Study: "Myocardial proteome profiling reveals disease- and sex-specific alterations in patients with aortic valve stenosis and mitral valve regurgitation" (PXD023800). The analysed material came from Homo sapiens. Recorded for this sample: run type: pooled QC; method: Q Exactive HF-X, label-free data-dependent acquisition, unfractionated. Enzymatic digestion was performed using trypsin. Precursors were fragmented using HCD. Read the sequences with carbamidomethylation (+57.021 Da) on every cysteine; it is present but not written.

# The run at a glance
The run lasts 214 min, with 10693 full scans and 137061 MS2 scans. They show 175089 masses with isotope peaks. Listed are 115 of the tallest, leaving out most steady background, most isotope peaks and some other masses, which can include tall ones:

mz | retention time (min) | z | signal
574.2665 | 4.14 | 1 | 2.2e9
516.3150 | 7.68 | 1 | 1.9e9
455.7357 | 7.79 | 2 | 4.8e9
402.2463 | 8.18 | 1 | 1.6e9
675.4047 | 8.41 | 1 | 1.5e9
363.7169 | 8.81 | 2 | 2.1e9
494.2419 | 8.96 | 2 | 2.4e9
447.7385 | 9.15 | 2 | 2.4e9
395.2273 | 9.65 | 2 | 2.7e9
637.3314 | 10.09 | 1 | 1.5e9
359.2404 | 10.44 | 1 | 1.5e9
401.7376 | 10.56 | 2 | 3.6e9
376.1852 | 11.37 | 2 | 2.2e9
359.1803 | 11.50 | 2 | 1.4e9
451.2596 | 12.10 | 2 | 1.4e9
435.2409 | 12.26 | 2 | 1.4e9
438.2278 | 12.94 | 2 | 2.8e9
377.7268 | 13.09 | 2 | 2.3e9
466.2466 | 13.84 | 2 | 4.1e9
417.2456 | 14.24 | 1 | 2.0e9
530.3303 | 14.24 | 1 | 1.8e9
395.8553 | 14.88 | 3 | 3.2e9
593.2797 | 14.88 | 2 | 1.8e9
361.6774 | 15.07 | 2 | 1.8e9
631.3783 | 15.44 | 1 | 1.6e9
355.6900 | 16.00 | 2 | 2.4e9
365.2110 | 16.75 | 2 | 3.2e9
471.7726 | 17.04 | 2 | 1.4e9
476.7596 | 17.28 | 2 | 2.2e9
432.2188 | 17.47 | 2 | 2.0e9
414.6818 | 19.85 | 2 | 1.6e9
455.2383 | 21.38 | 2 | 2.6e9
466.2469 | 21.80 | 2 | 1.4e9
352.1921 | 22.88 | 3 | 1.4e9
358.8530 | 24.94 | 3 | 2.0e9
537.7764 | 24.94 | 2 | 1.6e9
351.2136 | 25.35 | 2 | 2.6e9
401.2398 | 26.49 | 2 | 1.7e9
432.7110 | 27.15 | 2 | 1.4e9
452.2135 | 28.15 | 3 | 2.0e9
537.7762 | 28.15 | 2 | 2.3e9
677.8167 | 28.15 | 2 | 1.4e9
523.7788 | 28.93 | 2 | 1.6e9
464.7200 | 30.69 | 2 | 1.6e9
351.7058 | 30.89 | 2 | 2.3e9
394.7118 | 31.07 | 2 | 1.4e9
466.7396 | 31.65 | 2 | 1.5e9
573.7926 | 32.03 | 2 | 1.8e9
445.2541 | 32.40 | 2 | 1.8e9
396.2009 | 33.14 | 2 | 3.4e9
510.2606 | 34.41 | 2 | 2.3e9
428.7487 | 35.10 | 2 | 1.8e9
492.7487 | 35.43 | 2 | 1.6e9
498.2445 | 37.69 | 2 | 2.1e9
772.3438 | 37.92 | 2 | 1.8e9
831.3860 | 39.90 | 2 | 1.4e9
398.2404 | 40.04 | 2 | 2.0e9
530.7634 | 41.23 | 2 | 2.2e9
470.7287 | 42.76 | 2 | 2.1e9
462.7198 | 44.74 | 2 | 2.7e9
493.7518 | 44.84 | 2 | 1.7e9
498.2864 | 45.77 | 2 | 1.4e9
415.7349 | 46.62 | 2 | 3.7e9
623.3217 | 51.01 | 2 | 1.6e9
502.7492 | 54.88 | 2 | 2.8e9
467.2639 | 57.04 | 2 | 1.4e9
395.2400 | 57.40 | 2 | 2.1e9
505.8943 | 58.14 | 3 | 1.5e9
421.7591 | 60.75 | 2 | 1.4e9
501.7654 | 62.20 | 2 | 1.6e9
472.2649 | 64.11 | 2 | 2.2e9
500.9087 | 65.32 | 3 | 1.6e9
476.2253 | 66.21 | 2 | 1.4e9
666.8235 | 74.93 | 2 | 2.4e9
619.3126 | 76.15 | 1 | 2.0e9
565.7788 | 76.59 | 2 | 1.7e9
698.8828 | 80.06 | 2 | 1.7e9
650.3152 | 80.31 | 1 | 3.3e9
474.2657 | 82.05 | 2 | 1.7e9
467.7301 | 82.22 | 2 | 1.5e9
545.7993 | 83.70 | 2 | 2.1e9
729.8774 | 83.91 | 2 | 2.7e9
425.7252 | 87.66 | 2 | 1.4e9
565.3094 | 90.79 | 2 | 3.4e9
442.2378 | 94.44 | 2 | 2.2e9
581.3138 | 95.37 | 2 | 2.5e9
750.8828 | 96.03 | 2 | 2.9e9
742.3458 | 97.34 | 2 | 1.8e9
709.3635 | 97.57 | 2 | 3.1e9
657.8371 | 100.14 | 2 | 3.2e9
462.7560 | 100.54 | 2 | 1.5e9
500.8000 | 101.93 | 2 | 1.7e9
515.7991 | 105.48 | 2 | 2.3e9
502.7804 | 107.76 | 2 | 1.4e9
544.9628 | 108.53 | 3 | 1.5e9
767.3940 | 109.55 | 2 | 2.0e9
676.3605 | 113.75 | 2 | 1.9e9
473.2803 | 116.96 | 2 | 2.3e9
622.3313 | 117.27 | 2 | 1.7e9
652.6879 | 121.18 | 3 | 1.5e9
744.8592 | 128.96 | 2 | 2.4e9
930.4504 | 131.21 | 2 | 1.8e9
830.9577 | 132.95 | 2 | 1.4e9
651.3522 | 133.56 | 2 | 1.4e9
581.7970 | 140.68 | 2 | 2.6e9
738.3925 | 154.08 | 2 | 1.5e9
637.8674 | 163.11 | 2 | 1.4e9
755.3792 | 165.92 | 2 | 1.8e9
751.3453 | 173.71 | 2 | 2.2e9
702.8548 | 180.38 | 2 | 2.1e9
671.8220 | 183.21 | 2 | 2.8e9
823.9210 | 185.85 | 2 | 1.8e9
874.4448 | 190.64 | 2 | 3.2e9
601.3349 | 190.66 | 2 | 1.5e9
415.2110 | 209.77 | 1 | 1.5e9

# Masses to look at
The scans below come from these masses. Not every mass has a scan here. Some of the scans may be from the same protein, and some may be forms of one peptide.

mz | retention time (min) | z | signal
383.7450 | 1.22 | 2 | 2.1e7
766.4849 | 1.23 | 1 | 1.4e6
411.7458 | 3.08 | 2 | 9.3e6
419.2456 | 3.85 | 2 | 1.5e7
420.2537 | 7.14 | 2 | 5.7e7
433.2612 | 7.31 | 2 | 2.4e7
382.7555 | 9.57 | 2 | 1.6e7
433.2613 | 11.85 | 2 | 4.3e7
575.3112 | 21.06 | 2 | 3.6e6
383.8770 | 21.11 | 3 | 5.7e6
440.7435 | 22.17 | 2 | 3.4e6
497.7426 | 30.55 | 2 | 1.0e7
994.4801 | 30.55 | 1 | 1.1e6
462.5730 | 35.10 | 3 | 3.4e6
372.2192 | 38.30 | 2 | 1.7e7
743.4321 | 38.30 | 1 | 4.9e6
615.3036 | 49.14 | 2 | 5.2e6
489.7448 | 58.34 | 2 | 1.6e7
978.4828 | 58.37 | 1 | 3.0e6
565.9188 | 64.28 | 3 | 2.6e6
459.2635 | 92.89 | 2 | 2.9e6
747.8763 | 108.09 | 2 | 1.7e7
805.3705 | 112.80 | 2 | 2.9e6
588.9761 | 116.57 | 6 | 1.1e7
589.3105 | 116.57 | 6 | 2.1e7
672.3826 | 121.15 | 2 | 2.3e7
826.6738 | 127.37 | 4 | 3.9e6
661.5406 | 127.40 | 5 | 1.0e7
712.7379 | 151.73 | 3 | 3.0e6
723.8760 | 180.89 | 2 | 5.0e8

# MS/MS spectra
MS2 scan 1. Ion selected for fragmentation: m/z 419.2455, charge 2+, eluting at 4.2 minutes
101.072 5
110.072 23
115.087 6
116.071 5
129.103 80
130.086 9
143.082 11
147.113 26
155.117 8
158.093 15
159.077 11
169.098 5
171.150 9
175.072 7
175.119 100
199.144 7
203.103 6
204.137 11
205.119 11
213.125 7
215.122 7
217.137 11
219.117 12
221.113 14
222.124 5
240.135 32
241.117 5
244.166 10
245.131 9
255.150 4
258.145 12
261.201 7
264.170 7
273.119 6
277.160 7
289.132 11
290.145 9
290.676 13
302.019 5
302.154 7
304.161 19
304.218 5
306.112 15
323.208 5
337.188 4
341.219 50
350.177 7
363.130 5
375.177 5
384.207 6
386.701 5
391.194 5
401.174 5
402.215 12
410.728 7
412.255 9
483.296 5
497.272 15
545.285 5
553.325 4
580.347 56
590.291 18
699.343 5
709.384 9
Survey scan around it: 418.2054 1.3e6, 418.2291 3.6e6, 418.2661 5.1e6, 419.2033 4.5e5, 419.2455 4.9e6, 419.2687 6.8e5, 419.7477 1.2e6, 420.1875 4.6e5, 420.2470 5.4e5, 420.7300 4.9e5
Rank 1: KEPAAPPK (confidence 99%)
Protein: Titin (TTN, Q8WZ42)
Identified fragments:
m/z 129.103: y1-H2O
m/z 580.347: y6
m/z 341.219: y3
m/z 240.135: b2-H2O
m/z 147.113: y1
m/z 497.272: b5
m/z 290.676: y6^2
m/z 258.145: b2
m/z 244.166: y2
m/z 130.086: y1-NH3
m/z 709.384: y7
m/z 412.255: y4
m/z 241.117: b2-NH3
m/z 483.296: y5
m/z 323.208: y3-H2O
m/z 337.188: b3-H2O

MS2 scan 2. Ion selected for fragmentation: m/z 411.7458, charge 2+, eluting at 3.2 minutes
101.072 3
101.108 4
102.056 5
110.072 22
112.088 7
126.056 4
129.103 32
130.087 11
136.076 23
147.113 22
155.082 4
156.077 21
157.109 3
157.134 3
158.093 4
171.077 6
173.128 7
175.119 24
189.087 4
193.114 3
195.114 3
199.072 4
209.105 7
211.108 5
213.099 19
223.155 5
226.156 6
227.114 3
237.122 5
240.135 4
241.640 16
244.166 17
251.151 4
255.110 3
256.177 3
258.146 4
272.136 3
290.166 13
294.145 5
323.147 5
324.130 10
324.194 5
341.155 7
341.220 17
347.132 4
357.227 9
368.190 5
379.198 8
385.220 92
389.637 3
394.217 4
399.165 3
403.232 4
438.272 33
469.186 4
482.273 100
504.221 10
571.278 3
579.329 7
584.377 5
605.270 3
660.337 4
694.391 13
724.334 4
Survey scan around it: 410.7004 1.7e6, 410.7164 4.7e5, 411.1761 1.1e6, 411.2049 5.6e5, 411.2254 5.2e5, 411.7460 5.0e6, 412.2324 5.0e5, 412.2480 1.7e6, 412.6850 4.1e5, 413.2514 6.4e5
Rank 1: RVEPPPK (confidence 99%)
Protein: Titin (TTN, Q8WZ42)
Identified fragments:
m/z 482.273: b4
m/z 385.220: b3
m/z 438.272: y4
m/z 129.103: y1-H2O
m/z 147.113: y1
m/z 341.220: y3
m/z 244.166: y2
m/z 241.640: b4^2
m/z 290.166: b5^2
m/z 130.087: y1-NH3
m/z 357.227: a3
m/z 579.329: b5
m/z 112.088: imm R-NH3
m/z 226.156: y2-H2O
m/z 102.056: imm E
m/z 368.190: b3-NH3
m/z 324.194: y3-NH3
m/z 101.108: imm K
m/z 403.232: p-NH3^2
m/z 195.114: internal-PP
m/z 256.177: b2

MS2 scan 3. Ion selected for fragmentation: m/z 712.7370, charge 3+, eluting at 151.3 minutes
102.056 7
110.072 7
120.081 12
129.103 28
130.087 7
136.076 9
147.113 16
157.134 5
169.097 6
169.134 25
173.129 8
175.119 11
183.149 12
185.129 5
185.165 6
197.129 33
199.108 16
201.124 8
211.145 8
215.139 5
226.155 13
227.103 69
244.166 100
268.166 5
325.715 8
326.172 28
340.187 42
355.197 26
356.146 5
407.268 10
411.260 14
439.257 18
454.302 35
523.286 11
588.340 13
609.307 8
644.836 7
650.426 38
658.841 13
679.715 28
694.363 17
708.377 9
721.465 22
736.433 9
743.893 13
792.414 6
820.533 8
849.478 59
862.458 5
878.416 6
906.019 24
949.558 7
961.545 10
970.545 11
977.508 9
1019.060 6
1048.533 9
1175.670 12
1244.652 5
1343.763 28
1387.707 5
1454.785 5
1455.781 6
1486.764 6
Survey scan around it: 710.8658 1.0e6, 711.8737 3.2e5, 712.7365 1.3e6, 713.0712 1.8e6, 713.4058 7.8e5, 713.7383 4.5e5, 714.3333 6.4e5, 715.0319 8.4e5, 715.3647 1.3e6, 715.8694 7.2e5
Rank 1: VPELPEKPAPEEVAPVPIPK (confidence 99%)
Protein: Titin (TTN, Q8WZ42)
Identified fragments:
m/z 244.166: y2
m/z 227.103: internal-PE
m/z 849.478: y16^2
m/z 340.187: internal-PEL
m/z 650.426: y6
m/z 454.302: y4
m/z 197.129: b2
m/z 679.715: y19^3
m/z 129.103: y1-H2O
m/z 1343.763: y13
m/z 326.172: b3
m/z 355.197: internal-PEK
m/z 169.134: a2
m/z 906.019: y17^2
m/z 721.465: y7
m/z 439.257: b4
m/z 199.108: internal-PE-CO
m/z 147.113: y1
m/z 411.260: a4
m/z 743.893: b14^2
m/z 588.340: y11^2
m/z 226.155: y2-H2O
m/z 658.841: b12^2
m/z 183.149: internal-LP-CO
m/z 1175.670: y11
m/z 970.545: y18^2
m/z 523.286: internal-PEKPA
m/z 407.268: internal-PVPI
m/z 961.545: b9
m/z 708.377: b13^2
m/z 736.433: y14^2
m/z 820.533: y8
m/z 325.715: y6^2
m/z 211.145: internal-LP
m/z 130.087: y1-NH3
m/z 102.056: imm E
m/z 792.414: b15^2
m/z 1019.060: y19^2
m/z 169.097: internal-PA
m/z 1486.764: b14
m/z 356.146: internal-PEE
m/z 268.166: internal-VAP

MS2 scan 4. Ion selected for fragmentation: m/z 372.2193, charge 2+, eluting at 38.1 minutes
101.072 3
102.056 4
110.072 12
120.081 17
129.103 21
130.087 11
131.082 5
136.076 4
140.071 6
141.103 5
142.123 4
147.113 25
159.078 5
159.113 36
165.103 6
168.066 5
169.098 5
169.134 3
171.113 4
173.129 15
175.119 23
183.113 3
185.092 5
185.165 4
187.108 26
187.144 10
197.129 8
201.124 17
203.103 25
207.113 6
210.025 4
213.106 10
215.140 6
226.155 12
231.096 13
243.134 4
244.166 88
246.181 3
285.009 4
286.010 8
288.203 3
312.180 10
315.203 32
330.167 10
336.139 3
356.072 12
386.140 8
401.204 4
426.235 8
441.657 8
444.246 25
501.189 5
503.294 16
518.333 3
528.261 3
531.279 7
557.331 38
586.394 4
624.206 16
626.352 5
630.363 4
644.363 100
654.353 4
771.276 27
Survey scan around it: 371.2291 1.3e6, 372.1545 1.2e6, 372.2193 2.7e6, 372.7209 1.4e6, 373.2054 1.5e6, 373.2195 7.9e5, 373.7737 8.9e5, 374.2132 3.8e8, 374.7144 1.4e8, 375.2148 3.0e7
Rank 1: VSIEAPK (confidence 99%)
Protein: Titin (TTN, Q8WZ42)
Identified fragments:
m/z 644.363: y6
m/z 244.166: y2
m/z 557.331: y5
m/z 159.113: a2
m/z 315.203: y3
m/z 187.108: b2
m/z 444.246: y4
m/z 147.113: y1
m/z 129.103: y1-H2O
m/z 201.124: internal-SI
m/z 173.129: internal-SI-CO
m/z 226.155: y2-H2O
m/z 130.087: y1-NH3
m/z 330.167: internal-SIE
m/z 426.235: y4-H2O
m/z 215.140: internal-IE-CO
m/z 169.098: b2-H2O
m/z 626.352: y6-H2O
m/z 243.134: internal-IE
m/z 102.056: imm E
m/z 401.204: internal-SIEA
m/z 183.113: internal-SI-H2O

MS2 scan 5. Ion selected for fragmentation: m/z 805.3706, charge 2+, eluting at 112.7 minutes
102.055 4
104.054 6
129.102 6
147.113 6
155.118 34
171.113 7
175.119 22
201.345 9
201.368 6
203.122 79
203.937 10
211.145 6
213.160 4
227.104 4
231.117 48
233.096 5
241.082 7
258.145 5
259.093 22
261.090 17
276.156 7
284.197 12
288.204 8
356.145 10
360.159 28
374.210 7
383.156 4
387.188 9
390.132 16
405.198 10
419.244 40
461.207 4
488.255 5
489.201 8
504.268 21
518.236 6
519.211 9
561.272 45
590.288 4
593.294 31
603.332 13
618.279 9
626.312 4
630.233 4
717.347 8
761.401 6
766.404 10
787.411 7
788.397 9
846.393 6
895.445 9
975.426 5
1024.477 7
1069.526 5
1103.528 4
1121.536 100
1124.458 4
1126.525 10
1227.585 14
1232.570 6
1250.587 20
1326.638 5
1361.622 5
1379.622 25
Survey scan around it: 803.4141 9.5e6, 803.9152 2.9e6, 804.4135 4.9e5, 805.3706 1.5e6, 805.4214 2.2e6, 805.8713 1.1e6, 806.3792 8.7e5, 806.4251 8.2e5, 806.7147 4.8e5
Rank 1: VMEEPEEYVVEEK (confidence 99%)
Protein: Titin (TTN, Q8WZ42)
Identified fragments:
m/z 1121.536: y9
m/z 203.122: a2
m/z 231.117: b2
m/z 561.272: y9^2
m/z 360.159: b3
m/z 1379.622: y11
m/z 259.093: internal-EE
m/z 504.268: y4
m/z 1250.587: y10
m/z 261.090: internal-ME
m/z 390.132: internal-MEE
m/z 603.332: y5
m/z 405.198: y3
m/z 766.404: y6
m/z 356.145: internal-EEP
m/z 895.445: y7
m/z 387.188: y3-H2O
m/z 519.211: internal-PEEY
m/z 618.279: internal-PEEYV
m/z 717.347: internal-PEEYVV
m/z 489.201: b4
m/z 276.156: y2
m/z 241.082: internal-EE-H2O
m/z 1024.477: y8
m/z 1232.570: y10-H2O
m/z 147.113: y1
m/z 104.054: imm M
m/z 129.102: y1-H2O
m/z 1361.622: y11-H2O
m/z 258.145: y2-H2O
m/z 233.096: internal-ME-CO
m/z 461.207: a4
m/z 227.104: internal-EP
m/z 102.055: imm E
m/z 1103.528: y9-H2O

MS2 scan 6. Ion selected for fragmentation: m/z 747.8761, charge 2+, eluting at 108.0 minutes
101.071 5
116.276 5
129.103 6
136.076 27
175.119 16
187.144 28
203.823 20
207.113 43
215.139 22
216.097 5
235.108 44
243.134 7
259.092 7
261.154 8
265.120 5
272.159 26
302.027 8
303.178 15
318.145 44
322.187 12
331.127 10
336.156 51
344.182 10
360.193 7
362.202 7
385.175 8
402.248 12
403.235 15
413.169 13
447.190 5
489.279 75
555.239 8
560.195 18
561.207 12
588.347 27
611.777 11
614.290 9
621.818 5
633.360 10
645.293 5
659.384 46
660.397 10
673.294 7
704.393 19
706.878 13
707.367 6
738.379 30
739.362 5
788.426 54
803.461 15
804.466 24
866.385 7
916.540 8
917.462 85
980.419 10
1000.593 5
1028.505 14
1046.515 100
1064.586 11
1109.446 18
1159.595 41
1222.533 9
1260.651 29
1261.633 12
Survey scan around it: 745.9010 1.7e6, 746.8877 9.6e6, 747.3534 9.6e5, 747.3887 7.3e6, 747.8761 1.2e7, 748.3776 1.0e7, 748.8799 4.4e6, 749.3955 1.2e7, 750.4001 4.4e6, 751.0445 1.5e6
Rank 1: AYTLEEEAVSVQR (confidence 99%)
Protein: Titin (TTN, Q8WZ42)
Identified fragments:
m/z 1046.515: y9
m/z 917.462: y8
m/z 489.279: y4
m/z 788.426: y7
m/z 336.156: b3
m/z 659.384: y6
m/z 235.108: b2
m/z 318.145: b3-H2O
m/z 207.113: a2
m/z 1159.595: y10
m/z 1260.651: y11
m/z 187.144: internal-TL-CO
m/z 588.347: y5
m/z 136.076: imm Y
m/z 215.139: internal-TL
m/z 175.119: y1
m/z 303.178: y2
m/z 1028.505: y9-H2O
m/z 402.248: y3
m/z 344.182: internal-TLE
m/z 259.092: internal-EE
m/z 243.134: internal-LE
m/z 265.120: internal-YT
m/z 621.818: y11-H2O^2
m/z 739.362: p-NH3^2
m/z 101.071: imm Q
Probably co-isolated: QSDVM[Oxidation]IVAGTLTNK (2+, m/z 746.89): b2 216.097, y2 261.154, b3 331.127, y3 362.202, y6 633.360, y7 704.393, y8 803.461

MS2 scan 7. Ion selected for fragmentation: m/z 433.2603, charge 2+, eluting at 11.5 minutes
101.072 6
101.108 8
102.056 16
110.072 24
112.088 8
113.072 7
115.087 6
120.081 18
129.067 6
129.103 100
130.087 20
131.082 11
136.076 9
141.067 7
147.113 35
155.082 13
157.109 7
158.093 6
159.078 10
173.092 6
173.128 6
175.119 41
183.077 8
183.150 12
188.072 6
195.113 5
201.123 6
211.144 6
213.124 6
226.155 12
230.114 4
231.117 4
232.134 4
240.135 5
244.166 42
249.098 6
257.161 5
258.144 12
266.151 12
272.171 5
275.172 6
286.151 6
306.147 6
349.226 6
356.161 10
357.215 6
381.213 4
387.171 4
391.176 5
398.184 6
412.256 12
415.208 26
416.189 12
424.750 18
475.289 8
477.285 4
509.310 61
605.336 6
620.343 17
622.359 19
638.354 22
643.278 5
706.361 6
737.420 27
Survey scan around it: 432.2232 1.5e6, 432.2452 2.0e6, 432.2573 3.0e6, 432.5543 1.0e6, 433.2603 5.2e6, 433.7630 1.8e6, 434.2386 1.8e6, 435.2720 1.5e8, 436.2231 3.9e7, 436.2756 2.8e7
Rank 1: KVEPPAPK (confidence 99%)
Protein: Titin (TTN, Q8WZ42)
Identified fragments:
m/z 129.103: y1-H2O
m/z 509.310: y5
m/z 244.166: y2
m/z 147.113: y1
m/z 737.420: y7
m/z 638.354: y6
m/z 130.087: y1-NH3
m/z 622.359: b6
m/z 424.750: p-NH3^2
m/z 620.343: y6-H2O
m/z 102.056: imm E
m/z 266.151: internal-PPA
m/z 226.155: y2-H2O
m/z 412.256: y4
m/z 101.108: a1
m/z 357.215: b3
m/z 605.336: b6-NH3
m/z 211.144: b2-NH3

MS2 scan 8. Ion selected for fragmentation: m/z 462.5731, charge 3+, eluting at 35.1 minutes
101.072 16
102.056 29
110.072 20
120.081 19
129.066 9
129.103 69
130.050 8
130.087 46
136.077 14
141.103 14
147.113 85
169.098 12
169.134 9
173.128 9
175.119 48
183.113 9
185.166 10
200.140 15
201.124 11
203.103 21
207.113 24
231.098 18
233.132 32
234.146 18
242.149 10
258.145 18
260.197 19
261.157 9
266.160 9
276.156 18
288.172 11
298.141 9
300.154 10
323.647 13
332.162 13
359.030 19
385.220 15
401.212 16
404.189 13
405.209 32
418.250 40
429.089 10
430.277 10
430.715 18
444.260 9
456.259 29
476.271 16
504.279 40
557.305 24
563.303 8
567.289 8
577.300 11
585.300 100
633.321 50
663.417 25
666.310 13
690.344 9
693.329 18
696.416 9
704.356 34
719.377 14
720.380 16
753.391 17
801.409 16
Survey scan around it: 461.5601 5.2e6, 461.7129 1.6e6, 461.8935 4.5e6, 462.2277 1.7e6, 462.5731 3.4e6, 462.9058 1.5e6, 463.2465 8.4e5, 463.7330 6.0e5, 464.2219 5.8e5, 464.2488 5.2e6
Rank 1: RVEAEPAEVTER (confidence 99%)
Protein: Titin (TTN, Q8WZ42)
Identified fragments:
m/z 585.300: b5
m/z 633.321: y5
m/z 175.119: y1
m/z 504.279: y4
m/z 704.356: y6
m/z 405.209: y3
m/z 102.056: imm E
m/z 456.259: b4
m/z 557.305: a5
m/z 753.391: b7
m/z 801.409: y7
m/z 401.212: y7^2
m/z 385.220: b3
m/z 300.154: internal-VEA
m/z 298.141: internal-AEP
m/z 567.289: b5-H2O

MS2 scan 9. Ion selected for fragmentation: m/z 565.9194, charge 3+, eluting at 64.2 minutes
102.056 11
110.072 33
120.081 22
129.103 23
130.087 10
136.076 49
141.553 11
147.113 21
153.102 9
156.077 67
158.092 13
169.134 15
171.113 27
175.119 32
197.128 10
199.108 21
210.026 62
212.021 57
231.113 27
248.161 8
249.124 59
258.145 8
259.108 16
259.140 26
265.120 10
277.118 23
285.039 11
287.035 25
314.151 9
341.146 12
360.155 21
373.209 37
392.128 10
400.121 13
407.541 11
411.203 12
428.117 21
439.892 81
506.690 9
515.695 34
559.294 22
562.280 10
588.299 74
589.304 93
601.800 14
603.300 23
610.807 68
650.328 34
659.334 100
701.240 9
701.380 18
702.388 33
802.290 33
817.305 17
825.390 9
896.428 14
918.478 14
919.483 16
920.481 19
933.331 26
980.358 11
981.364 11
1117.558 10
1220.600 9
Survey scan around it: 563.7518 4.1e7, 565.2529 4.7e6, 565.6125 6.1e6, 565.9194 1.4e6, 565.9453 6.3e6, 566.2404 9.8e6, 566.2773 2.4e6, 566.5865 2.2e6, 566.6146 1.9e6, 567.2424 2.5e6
Rank 1: YEEHEEYITEPEK (confidence 85%)
Protein: Titin (TTN, Q8WZ42)
Identified fragments:
m/z 136.076: imm Y
m/z 373.209: y3
m/z 110.072: imm H
m/z 603.300: y5
m/z 129.103: y1-H2O
m/z 147.113: y1
m/z 817.305: b6
m/z 981.364: b7 isotope
m/z 980.358: b7
m/z 102.056: imm E
m/z 265.120: a2
m/z 130.087: y1-NH3
m/z 258.145: y2-H2O

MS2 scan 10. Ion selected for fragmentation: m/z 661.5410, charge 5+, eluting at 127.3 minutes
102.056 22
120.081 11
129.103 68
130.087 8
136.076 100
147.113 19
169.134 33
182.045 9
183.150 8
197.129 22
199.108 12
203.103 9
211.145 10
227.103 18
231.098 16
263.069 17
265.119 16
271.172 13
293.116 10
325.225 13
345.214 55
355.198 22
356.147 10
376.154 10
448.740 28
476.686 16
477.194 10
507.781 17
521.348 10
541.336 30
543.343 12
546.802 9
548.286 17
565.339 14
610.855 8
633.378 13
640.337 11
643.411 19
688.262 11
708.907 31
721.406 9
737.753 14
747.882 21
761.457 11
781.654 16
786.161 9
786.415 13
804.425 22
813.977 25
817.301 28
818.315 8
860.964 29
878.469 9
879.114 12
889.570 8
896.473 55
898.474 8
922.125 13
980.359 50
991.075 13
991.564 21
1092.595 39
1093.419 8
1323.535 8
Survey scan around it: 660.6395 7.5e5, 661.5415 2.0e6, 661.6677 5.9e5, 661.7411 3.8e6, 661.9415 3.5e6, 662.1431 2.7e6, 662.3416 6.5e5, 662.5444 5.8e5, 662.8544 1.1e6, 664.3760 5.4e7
Compared with scan 9, this peptide measures about 1607.93 Da heavier. Shared peaks include scan 9's b6, b7 and y1.
Rank 1: YEEHEEYITEPEKPIPVKPVPEEPVPTK (confidence 99%)
Protein: Titin (TTN, Q8WZ42)
Identified fragments:
m/z 136.076: imm Y
m/z 129.103: y1-H2O
m/z 896.473: y8
m/z 345.214: y3
m/z 980.359: b7
m/z 1092.595: y10
m/z 169.134: internal-PV-CO
m/z 708.907: y13^2
m/z 541.336: y5
m/z 817.301: b6
m/z 448.740: y8^2
m/z 813.977: y15^2
m/z 102.056: imm E
m/z 197.129: internal-PV
m/z 355.198: internal-PEK
m/z 147.113: y1
m/z 227.103: internal-EP
m/z 265.119: a2
m/z 231.098: internal-TE
m/z 565.339: internal-PEKPI
m/z 737.753: y20^3
m/z 991.075: y18^2
m/z 271.172: y5^2
m/z 325.225: internal-PVK
m/z 199.108: internal-PT
m/z 688.262: b5
m/z 521.348: internal-PVKPV
m/z 211.145: internal-PI
m/z 293.116: b2
m/z 356.147: internal-EPE
m/z 203.103: internal-TE-CO
m/z 878.469: y8-H2O
m/z 546.802: y10^2
m/z 1323.535: b10
m/z 183.150: internal-PI-CO
m/z 610.855: y11^2
m/z 130.087: y1-NH3

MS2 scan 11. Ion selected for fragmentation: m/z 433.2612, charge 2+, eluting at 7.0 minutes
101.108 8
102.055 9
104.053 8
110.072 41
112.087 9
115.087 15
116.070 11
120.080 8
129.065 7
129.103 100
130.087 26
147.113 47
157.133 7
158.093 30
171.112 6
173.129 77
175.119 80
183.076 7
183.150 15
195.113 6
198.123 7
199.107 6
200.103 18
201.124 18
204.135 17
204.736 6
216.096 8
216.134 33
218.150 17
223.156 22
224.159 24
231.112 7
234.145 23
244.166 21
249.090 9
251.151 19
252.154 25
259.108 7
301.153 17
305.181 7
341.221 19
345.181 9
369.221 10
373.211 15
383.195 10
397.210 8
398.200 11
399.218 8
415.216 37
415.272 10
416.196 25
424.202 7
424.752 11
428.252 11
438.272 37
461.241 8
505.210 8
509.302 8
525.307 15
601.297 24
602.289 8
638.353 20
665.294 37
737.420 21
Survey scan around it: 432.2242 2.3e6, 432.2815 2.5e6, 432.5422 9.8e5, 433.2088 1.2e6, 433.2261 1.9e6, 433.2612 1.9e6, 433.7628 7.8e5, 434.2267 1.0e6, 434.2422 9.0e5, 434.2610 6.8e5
Rank 1: KVEAPPPK (confidence 99%)
Protein: Titin (TTN, Q8WZ42)
Identified fragments:
m/z 129.103: y1-H2O
m/z 147.113: y1
m/z 438.272: y4
m/z 130.087: y1-NH3
m/z 737.420: y7
m/z 244.166: y2
m/z 638.353: y6
m/z 341.221: y3
m/z 525.307: b5
m/z 424.752: p-NH3^2
m/z 428.252: b4
m/z 102.055: imm E
m/z 101.108: a1
m/z 397.210: internal-VEAP

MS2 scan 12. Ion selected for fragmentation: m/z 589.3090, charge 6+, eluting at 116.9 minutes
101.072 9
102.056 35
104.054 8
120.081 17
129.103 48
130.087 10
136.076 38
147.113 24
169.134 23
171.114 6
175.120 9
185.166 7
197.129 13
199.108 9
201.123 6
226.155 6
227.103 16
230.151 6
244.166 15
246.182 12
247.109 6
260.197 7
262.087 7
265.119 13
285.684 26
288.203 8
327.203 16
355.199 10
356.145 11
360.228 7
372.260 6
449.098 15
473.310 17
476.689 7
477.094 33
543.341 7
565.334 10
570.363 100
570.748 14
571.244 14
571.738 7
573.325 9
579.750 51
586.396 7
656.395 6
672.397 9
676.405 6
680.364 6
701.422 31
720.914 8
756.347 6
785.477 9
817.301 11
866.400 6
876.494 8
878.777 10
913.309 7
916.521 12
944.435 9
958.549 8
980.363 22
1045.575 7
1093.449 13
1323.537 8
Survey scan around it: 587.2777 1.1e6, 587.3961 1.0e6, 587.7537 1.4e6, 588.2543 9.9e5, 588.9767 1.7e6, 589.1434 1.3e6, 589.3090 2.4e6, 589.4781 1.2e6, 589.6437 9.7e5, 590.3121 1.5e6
Rank 1: YEEHEEYITEPEKPIPVKPVPEEPVPTKPK as its M+2 isotope (confidence 90%)
Protein: Titin (TTN, Q8WZ42)
Identified fragments:
m/z 570.363: y5
m/z 129.103: y1-H2O
m/z 136.076: imm Y
m/z 102.056: imm E
m/z 285.684: y5^2
m/z 147.113: y1
m/z 980.363: b7
m/z 473.310: y4
m/z 327.203: internal-PTK
m/z 244.166: y2
m/z 265.119: a2
m/z 1093.449: b8
m/z 817.301: b6
m/z 356.145: internal-EPE
m/z 878.777: b22^3
m/z 565.334: internal-PEKPI
m/z 355.199: internal-PEK
m/z 130.087: y1-NH3
m/z 944.435: b15^2
m/z 1323.537: b10
m/z 372.260: y3
m/z 226.155: y2-H2O

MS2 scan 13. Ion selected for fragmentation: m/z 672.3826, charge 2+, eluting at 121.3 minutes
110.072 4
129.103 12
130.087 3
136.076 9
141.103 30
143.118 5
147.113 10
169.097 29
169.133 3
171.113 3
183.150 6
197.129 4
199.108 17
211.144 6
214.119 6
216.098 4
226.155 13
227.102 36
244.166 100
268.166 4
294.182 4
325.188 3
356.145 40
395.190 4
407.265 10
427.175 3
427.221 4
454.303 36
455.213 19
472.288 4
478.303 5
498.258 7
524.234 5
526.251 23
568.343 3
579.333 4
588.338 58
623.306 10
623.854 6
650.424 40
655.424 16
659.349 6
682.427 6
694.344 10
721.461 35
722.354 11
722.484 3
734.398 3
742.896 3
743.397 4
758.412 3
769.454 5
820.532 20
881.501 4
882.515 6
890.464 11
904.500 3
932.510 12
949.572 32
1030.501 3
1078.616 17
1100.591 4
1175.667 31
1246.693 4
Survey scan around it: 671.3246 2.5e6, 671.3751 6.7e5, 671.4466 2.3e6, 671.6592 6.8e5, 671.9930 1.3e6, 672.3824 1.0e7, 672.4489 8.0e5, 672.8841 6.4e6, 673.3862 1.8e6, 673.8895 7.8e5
Relative to scan 3, this peptide measures about 792.44 Da lighter. Shared peaks include scan 3's y1, y2, y4, y6, y7, y8, y11 and y11^2.
Rank 1: PAPEEVAPVPIPK (confidence 99%)
Protein: Titin (TTN, Q8WZ42)
Identified fragments:
m/z 244.166: y2
m/z 588.338: y11^2
m/z 650.424: y6
m/z 356.145: internal-PEE
m/z 227.102: internal-PE
m/z 454.303: y4
m/z 721.461: y7
m/z 949.572: y9
m/z 1175.667: y11
m/z 141.103: a2
m/z 169.097: b2
m/z 526.251: internal-PEEVA
m/z 820.532: y8
m/z 455.213: internal-PEEV
m/z 1078.616: y10
m/z 199.108: internal-PE-CO
m/z 226.155: y2-H2O
m/z 129.103: y1-H2O
m/z 890.464: b9
m/z 694.344: b7
m/z 147.113: y1
m/z 623.306: b6
m/z 407.265: internal-PVPI
m/z 623.854: y12^2
m/z 183.150: internal-PI-CO
m/z 211.144: internal-PI
m/z 524.234: b5
m/z 143.118: internal-VA-CO
m/z 268.166: internal-VAP
m/z 579.333: y11-H2O^2
m/z 294.182: internal-PVP
m/z 1100.591: b11
m/z 197.129: internal-PV
m/z 395.190: b4
m/z 171.113: internal-VA
m/z 130.087: y1-NH3
m/z 169.133: internal-PV-CO

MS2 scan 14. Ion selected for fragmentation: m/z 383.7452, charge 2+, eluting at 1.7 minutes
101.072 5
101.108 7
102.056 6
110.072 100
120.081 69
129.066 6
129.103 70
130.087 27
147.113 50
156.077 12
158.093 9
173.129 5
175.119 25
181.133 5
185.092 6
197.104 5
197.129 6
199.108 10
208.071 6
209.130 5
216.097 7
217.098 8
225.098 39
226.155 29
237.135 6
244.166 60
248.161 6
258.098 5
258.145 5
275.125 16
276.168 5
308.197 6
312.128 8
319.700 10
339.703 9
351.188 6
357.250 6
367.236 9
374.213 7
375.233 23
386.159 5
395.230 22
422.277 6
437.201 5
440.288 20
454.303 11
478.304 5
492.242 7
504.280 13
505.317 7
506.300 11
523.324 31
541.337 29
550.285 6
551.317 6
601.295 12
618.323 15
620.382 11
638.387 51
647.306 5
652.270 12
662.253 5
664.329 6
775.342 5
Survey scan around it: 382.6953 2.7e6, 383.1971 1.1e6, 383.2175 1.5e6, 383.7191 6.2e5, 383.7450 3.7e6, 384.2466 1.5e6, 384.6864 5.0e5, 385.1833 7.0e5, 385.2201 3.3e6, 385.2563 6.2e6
Rank 1: KPTPVPK (confidence 90%)
Protein: Titin (TTN, Q8WZ42)
Identified fragments:
m/z 129.103: y1-H2O
m/z 244.166: y2
m/z 638.387: y6
m/z 147.113: y1
m/z 523.324: b5
m/z 541.337: y5
m/z 226.155: b2
m/z 130.087: y1-NH3
m/z 375.233: p-NH3^2
m/z 395.230: internal-PTPV
m/z 440.288: y4
m/z 620.382: b6
m/z 506.300: b5-NH3
m/z 319.700: y6^2
m/z 505.317: b5-H2O
m/z 101.108: a1
m/z 422.277: y4-H2O
m/z 209.130: b2-NH3

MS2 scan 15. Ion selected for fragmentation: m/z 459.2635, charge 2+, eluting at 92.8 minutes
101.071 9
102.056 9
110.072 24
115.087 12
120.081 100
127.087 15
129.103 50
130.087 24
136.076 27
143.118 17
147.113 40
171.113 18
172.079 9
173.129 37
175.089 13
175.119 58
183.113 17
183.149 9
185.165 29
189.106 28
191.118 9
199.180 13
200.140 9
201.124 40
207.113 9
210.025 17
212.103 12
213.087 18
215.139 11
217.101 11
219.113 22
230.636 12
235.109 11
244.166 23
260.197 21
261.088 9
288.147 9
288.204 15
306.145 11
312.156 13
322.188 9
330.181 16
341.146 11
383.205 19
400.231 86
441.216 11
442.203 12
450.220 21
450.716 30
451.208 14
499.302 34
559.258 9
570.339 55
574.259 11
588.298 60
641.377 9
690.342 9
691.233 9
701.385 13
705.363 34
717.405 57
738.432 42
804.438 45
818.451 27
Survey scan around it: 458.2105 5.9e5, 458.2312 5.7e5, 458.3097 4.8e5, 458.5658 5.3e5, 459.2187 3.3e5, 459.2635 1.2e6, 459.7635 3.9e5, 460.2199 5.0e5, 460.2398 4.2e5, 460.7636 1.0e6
Rank 1: LSFAVPQR (confidence 99%)
Protein: Titin (TTN, Q8WZ42)
Identified fragments:
m/z 120.081: imm F
m/z 400.231: y3
m/z 175.119: y1
m/z 717.405: y6
m/z 570.339: y5
m/z 804.438: y7
m/z 201.124: b2
m/z 173.129: a2
m/z 499.302: y4
m/z 383.205: y3-NH3
m/z 183.113: b2-H2O
m/z 330.181: b3-H2O
m/z 306.145: internal-SFA
m/z 101.071: imm Q

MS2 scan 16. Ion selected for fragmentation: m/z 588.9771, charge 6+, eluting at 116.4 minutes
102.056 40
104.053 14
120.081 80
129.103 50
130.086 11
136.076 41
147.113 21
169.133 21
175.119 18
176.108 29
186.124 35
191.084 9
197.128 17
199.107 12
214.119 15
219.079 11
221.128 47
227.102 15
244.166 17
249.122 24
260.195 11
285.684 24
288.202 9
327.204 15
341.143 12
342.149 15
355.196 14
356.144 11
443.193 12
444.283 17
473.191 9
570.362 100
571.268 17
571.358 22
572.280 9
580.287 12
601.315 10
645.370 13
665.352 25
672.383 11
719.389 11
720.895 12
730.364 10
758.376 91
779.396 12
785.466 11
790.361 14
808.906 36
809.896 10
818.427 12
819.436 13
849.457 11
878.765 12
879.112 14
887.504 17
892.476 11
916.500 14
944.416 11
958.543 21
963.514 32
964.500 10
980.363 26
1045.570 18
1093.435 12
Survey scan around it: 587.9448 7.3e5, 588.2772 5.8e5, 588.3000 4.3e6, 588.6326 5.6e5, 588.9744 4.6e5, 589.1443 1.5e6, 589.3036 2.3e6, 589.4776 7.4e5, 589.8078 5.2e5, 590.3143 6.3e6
Relative to scan 10, the neutral mass is about 225.15 Da heavier. The peaks in common include scan 10's b7 and y1. Moved by the same mass: scan 10's y3 to 570.362 (y5 here).
Rank 1: YEEHEEYITEPEKPIPVKPVPEEPVPTKPK (confidence 60%)
Protein: Titin (TTN, Q8WZ42), if the peptide is right
Identified fragments:
m/z 570.362: y5
m/z 129.103: y1-H2O
m/z 136.076: imm Y
m/z 102.056: imm E
m/z 980.363: b7
m/z 285.684: y5^2
m/z 147.113: y1
m/z 244.166: y2
m/z 878.765: b22^3
m/z 130.086: y1-NH3

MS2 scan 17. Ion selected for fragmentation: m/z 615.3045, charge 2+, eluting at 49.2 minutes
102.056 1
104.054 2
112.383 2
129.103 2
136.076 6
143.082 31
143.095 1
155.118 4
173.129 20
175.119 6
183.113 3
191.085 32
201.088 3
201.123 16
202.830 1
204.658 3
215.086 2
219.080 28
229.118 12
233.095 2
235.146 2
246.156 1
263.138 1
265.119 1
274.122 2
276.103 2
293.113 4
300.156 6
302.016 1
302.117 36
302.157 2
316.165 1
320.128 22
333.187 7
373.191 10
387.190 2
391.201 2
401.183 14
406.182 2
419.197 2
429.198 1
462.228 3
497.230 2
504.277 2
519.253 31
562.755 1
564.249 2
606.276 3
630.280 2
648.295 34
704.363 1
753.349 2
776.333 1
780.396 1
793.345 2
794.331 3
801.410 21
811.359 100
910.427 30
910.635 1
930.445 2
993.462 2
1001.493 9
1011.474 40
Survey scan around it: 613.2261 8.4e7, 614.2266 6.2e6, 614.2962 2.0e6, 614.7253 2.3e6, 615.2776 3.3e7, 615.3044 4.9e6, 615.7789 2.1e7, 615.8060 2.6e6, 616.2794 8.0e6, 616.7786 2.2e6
Relative to scan 8, this peptide measures about 156.10 Da lighter. The peaks in common include scan 8's y1, y4, y6 and y7. Shifted by that mass: that scan's b3 to 229.118 (b2 here), b4 to 300.156 (b3 here), b5 to 429.198 (b4 here).
Rank 1: VEAEPAEVTER (confidence 90%)
Protein: Titin (TTN, Q8WZ42)
Identified fragments:
m/z 801.410: y7
m/z 201.123: a2
m/z 229.118: b2
m/z 1001.493: y9
m/z 300.156: b3
m/z 175.119: y1
m/z 504.277: y4
m/z 930.445: y8
m/z 102.056: imm E
m/z 429.198: b4
m/z 704.363: y6
Probably co-isolated: SMTVYEGESAR (2+, m/z 615.28): b2 219.080, y2 246.156, b3 320.128, y3 333.187, b4 419.197, y4 462.228, y5 519.253, y6 648.295, y7 811.359, y8 910.427, y9 1011.474

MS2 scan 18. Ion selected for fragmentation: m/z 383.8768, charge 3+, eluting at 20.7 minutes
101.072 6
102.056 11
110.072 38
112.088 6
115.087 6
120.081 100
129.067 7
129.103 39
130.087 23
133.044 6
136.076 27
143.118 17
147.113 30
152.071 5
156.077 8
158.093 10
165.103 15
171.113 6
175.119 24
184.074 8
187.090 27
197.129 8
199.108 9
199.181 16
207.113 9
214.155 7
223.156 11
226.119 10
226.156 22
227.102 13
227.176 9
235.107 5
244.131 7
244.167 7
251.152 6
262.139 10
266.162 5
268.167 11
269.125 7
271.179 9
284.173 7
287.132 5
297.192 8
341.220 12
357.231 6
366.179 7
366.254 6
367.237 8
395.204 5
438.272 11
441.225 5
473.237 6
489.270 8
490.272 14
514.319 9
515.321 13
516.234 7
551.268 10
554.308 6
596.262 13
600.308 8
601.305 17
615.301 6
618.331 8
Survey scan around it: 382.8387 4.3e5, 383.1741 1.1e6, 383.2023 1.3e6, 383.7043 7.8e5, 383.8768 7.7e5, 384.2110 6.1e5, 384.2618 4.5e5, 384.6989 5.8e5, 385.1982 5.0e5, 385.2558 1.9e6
Rank 1: KEEEVPPPPK (confidence 90%)
Protein: Titin (TTN, Q8WZ42)
Identified fragments:
m/z 129.103: y1-H2O
m/z 147.113: y1
m/z 130.087: y1-NH3
m/z 226.156: y2-H2O
m/z 341.220: y3
m/z 438.272: y4
m/z 102.056: imm E
m/z 268.167: y5^2
m/z 516.234: b4
m/z 244.167: y2
m/z 171.113: y3^2
m/z 615.301: b5

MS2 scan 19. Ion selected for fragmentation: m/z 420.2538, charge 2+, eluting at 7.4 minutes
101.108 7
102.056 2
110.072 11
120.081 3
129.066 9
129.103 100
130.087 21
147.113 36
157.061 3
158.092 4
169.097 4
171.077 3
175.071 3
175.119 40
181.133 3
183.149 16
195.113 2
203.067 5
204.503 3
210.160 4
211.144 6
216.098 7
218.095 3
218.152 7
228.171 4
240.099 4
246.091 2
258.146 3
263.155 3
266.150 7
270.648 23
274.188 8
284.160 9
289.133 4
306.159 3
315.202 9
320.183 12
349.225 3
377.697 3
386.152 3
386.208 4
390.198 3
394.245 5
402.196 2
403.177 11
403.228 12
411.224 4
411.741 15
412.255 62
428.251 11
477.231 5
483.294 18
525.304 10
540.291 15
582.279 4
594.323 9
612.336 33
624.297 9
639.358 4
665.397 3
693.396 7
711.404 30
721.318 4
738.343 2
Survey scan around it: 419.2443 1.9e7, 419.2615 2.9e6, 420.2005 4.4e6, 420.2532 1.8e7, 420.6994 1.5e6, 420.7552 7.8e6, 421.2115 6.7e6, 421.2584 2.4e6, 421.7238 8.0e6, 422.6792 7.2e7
Rank 1: KVEAPPAK (confidence 99%)
Protein: Titin (TTN, Q8WZ42)
Identified fragments:
m/z 129.103: y1-H2O
m/z 412.255: y4
m/z 147.113: y1
m/z 612.336: y6
m/z 711.404: y7
m/z 130.087: y1-NH3
m/z 483.294: y5
m/z 411.741: p-NH3^2
m/z 428.251: b4
m/z 525.304: b5
m/z 315.202: y3
m/z 594.323: y6-H2O
m/z 266.150: internal-APP
m/z 693.396: b7
m/z 101.108: a1
m/z 218.152: y2
m/z 211.144: b2-NH3
m/z 394.245: y4-H2O
m/z 228.171: b2
m/z 411.224: b4-NH3
m/z 210.160: b2-H2O
m/z 169.097: internal-AP
m/z 665.397: a7
m/z 263.155: b5^2
m/z 195.113: internal-PP
m/z 102.056: imm E

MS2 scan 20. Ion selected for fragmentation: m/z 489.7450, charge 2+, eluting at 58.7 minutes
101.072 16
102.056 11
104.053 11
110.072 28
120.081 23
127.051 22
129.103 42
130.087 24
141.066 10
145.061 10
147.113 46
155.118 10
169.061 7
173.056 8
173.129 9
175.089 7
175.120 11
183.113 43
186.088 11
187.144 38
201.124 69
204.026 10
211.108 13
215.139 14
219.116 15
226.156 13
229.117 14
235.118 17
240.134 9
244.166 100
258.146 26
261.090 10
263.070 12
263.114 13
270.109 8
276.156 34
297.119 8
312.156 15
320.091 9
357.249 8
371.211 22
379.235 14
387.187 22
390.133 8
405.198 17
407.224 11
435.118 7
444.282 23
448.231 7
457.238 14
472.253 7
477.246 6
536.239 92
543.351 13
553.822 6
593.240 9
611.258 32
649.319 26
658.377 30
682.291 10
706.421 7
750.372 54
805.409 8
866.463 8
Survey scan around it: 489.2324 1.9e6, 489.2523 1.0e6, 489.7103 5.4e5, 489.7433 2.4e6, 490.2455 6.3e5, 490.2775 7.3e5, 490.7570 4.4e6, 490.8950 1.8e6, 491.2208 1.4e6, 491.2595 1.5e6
Rank 1: EVTIMEEK (confidence 99%)
Protein: Titin (TTN, Q8WZ42)
Identified fragments:
m/z 536.239: y4
m/z 201.124: a2
m/z 750.372: y6
m/z 147.113: y1
m/z 129.103: y1-H2O
m/z 276.156: y2
m/z 649.319: y5
m/z 258.146: y2-H2O
m/z 130.087: y1-NH3
m/z 387.187: y3-H2O
m/z 405.198: y3
m/z 312.156: b3-H2O
m/z 229.117: b2
m/z 211.108: b2-H2O
m/z 102.056: a1
m/z 104.053: imm M
m/z 390.133: internal-MEE

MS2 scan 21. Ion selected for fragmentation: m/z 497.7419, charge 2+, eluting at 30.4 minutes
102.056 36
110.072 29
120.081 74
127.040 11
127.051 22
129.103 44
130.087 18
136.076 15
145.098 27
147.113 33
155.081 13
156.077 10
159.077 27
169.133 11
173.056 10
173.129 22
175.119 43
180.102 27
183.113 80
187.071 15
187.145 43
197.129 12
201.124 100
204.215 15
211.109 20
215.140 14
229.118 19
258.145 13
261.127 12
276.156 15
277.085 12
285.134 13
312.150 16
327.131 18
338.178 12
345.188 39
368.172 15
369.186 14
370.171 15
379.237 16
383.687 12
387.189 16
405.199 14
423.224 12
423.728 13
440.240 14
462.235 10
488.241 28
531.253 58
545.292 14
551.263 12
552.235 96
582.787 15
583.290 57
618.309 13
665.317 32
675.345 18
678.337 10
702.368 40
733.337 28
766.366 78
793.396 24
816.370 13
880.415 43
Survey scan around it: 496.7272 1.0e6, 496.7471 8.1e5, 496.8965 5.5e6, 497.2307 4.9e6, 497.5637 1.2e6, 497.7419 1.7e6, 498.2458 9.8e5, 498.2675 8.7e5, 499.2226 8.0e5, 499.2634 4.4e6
Relative to scan 20, the neutral mass is about 15.99 Da heavier. Recurring here: that scan's b2, y1, y2 and y3. Shifted by that mass: that scan's y4 to 552.235, y5 to 665.317, y6 to 766.366.
Rank 1: EVTIM[Oxidation]EEK (confidence 99%)
Protein: Titin (TTN, Q8WZ42)
Identified fragments:
m/z 201.124: a2
m/z 552.235: y4
m/z 766.366: y6
m/z 129.103: y1-H2O
m/z 702.368: y6-CH4SO
m/z 102.056: a1
m/z 147.113: y1
m/z 665.317: y5
m/z 211.109: b2-H2O
m/z 229.118: b2
m/z 130.087: y1-NH3
m/z 387.189: y3-H2O
m/z 276.156: y2
m/z 405.199: y3
m/z 258.145: y2-H2O
m/z 383.687: y6^2

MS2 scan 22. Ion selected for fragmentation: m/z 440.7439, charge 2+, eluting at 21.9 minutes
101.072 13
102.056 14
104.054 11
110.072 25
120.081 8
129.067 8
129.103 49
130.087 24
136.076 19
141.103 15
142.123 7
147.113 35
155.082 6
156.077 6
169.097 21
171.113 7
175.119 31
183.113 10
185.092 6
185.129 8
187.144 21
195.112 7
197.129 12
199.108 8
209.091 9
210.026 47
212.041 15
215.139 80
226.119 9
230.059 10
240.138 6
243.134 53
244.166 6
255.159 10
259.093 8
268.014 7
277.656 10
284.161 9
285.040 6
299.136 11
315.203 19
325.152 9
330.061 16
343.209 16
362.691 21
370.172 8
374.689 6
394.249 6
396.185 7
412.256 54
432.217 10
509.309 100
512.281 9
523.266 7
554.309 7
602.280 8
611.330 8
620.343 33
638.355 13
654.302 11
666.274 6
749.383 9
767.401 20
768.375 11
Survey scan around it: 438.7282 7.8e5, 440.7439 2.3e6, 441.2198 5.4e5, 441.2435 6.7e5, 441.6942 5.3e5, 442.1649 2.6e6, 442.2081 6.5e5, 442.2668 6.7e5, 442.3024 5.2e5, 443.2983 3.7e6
Rank 1: IEEPPPAK (confidence 99%)
Protein: Titin (TTN, Q8WZ42)
Identified fragments:
m/z 509.309: y5
m/z 215.139: a2
m/z 412.256: y4
m/z 243.134: b2
m/z 129.103: y1-H2O
m/z 147.113: y1
m/z 620.343: y6-H2O
m/z 130.087: y1-NH3
m/z 169.097: internal-PA
m/z 767.401: y7
m/z 315.203: y3
m/z 141.103: internal-PA-CO
m/z 102.056: imm E
m/z 638.355: y6
m/z 255.159: y5^2
m/z 749.383: y7-H2O
m/z 259.093: internal-EE
m/z 195.112: internal-PP
m/z 394.249: y4-H2O

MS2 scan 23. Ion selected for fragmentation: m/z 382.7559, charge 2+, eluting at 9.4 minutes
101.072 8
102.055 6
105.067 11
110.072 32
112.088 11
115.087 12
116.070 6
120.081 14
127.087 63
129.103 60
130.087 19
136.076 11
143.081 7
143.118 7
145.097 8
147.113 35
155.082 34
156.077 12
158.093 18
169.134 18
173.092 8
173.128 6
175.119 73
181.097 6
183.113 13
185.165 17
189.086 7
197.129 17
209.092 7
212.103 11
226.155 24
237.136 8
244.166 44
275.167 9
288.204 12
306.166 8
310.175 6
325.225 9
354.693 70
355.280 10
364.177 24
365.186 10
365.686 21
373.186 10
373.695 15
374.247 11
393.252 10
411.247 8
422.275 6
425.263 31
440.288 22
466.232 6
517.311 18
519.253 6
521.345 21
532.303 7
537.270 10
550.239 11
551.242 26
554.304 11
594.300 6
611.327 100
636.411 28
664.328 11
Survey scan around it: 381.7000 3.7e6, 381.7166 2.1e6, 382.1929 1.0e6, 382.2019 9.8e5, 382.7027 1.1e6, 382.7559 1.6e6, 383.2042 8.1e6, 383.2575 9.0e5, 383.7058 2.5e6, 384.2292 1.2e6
Rank 1: KPVPVPK (confidence 98%)
Protein: Titin (TTN, Q8WZ42)
Identified fragments:
m/z 129.103: y1-H2O
m/z 244.166: y2
m/z 147.113: y1
m/z 636.411: y6
m/z 226.155: b2
m/z 440.288: y4
m/z 521.345: b5
m/z 130.087: y1-NH3
m/z 374.247: p-NH3^2
m/z 325.225: b3
m/z 422.275: b4

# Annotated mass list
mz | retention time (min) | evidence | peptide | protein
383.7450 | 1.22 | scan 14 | KPTPVPK | TTN
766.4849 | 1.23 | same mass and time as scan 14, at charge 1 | KPTPVPK | TTN
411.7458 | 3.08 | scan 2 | RVEPPPK | TTN
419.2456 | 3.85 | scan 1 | KEPAAPPK | TTN
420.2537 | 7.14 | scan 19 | KVEAPPAK | TTN
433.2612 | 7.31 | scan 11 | KVEAPPPK | TTN
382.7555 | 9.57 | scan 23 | KPVPVPK | TTN
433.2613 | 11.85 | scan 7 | KVEPPAPK | TTN
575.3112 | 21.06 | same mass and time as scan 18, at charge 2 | KEEEVPPPPK | TTN
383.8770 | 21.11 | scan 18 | KEEEVPPPPK | TTN
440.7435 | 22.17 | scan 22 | IEEPPPAK | TTN
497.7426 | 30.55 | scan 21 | EVTIM[Oxidation]EEK | TTN
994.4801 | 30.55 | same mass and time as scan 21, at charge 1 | EVTIM[Oxidation]EEK | TTN
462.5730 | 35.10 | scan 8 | RVEAEPAEVTER | TTN
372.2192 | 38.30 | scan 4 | VSIEAPK | TTN
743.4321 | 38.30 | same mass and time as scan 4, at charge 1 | VSIEAPK | TTN
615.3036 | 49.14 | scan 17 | VEAEPAEVTER | TTN
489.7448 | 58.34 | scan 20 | EVTIMEEK | TTN
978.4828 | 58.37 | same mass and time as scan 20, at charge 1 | EVTIMEEK | TTN
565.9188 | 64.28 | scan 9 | YEEHEEYITEPEK | TTN
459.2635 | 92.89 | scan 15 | LSFAVPQR | TTN
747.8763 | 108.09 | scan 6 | AYTLEEEAVSVQR | TTN
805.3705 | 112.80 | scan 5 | VMEEPEEYVVEEK | TTN
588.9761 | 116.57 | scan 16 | YEEHEEYITEPEKPIPVKPVPEEPVPTKPK (uncertain) | TTN, if the peptide is right
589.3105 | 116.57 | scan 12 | YEEHEEYITEPEKPIPVKPVPEEPVPTKPK as its M+2 isotope | TTN
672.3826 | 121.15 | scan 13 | PAPEEVAPVPIPK | TTN
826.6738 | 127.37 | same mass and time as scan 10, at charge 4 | YEEHEEYITEPEKPIPVKPVPEEPVPTK | TTN
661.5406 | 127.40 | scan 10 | YEEHEEYITEPEKPIPVKPVPEEPVPTK | TTN
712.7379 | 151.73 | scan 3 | VPELPEKPAPEEVAPVPIPK | TTN
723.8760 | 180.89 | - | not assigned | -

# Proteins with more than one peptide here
- Scans 1, 2, 3, 4, 5, 6, 7, 8, 9, 10, 11, 12, 13, 14, 15, 17, 18, 19, 20, 21, 22 and 23: 21 peptides of Titin (TTN, Q8WZ42). These scans cover residues 10208-10242, 10256-10270, 10344-10353, 10401-10408, 10454-10466, 10473-10484, 10499-10506, 10632-10638, 10646-10653, 10656-10668, 10706-10735, 10951-10958 and 11000-11014 of its 34350 residues. Scan 16 may belong here too.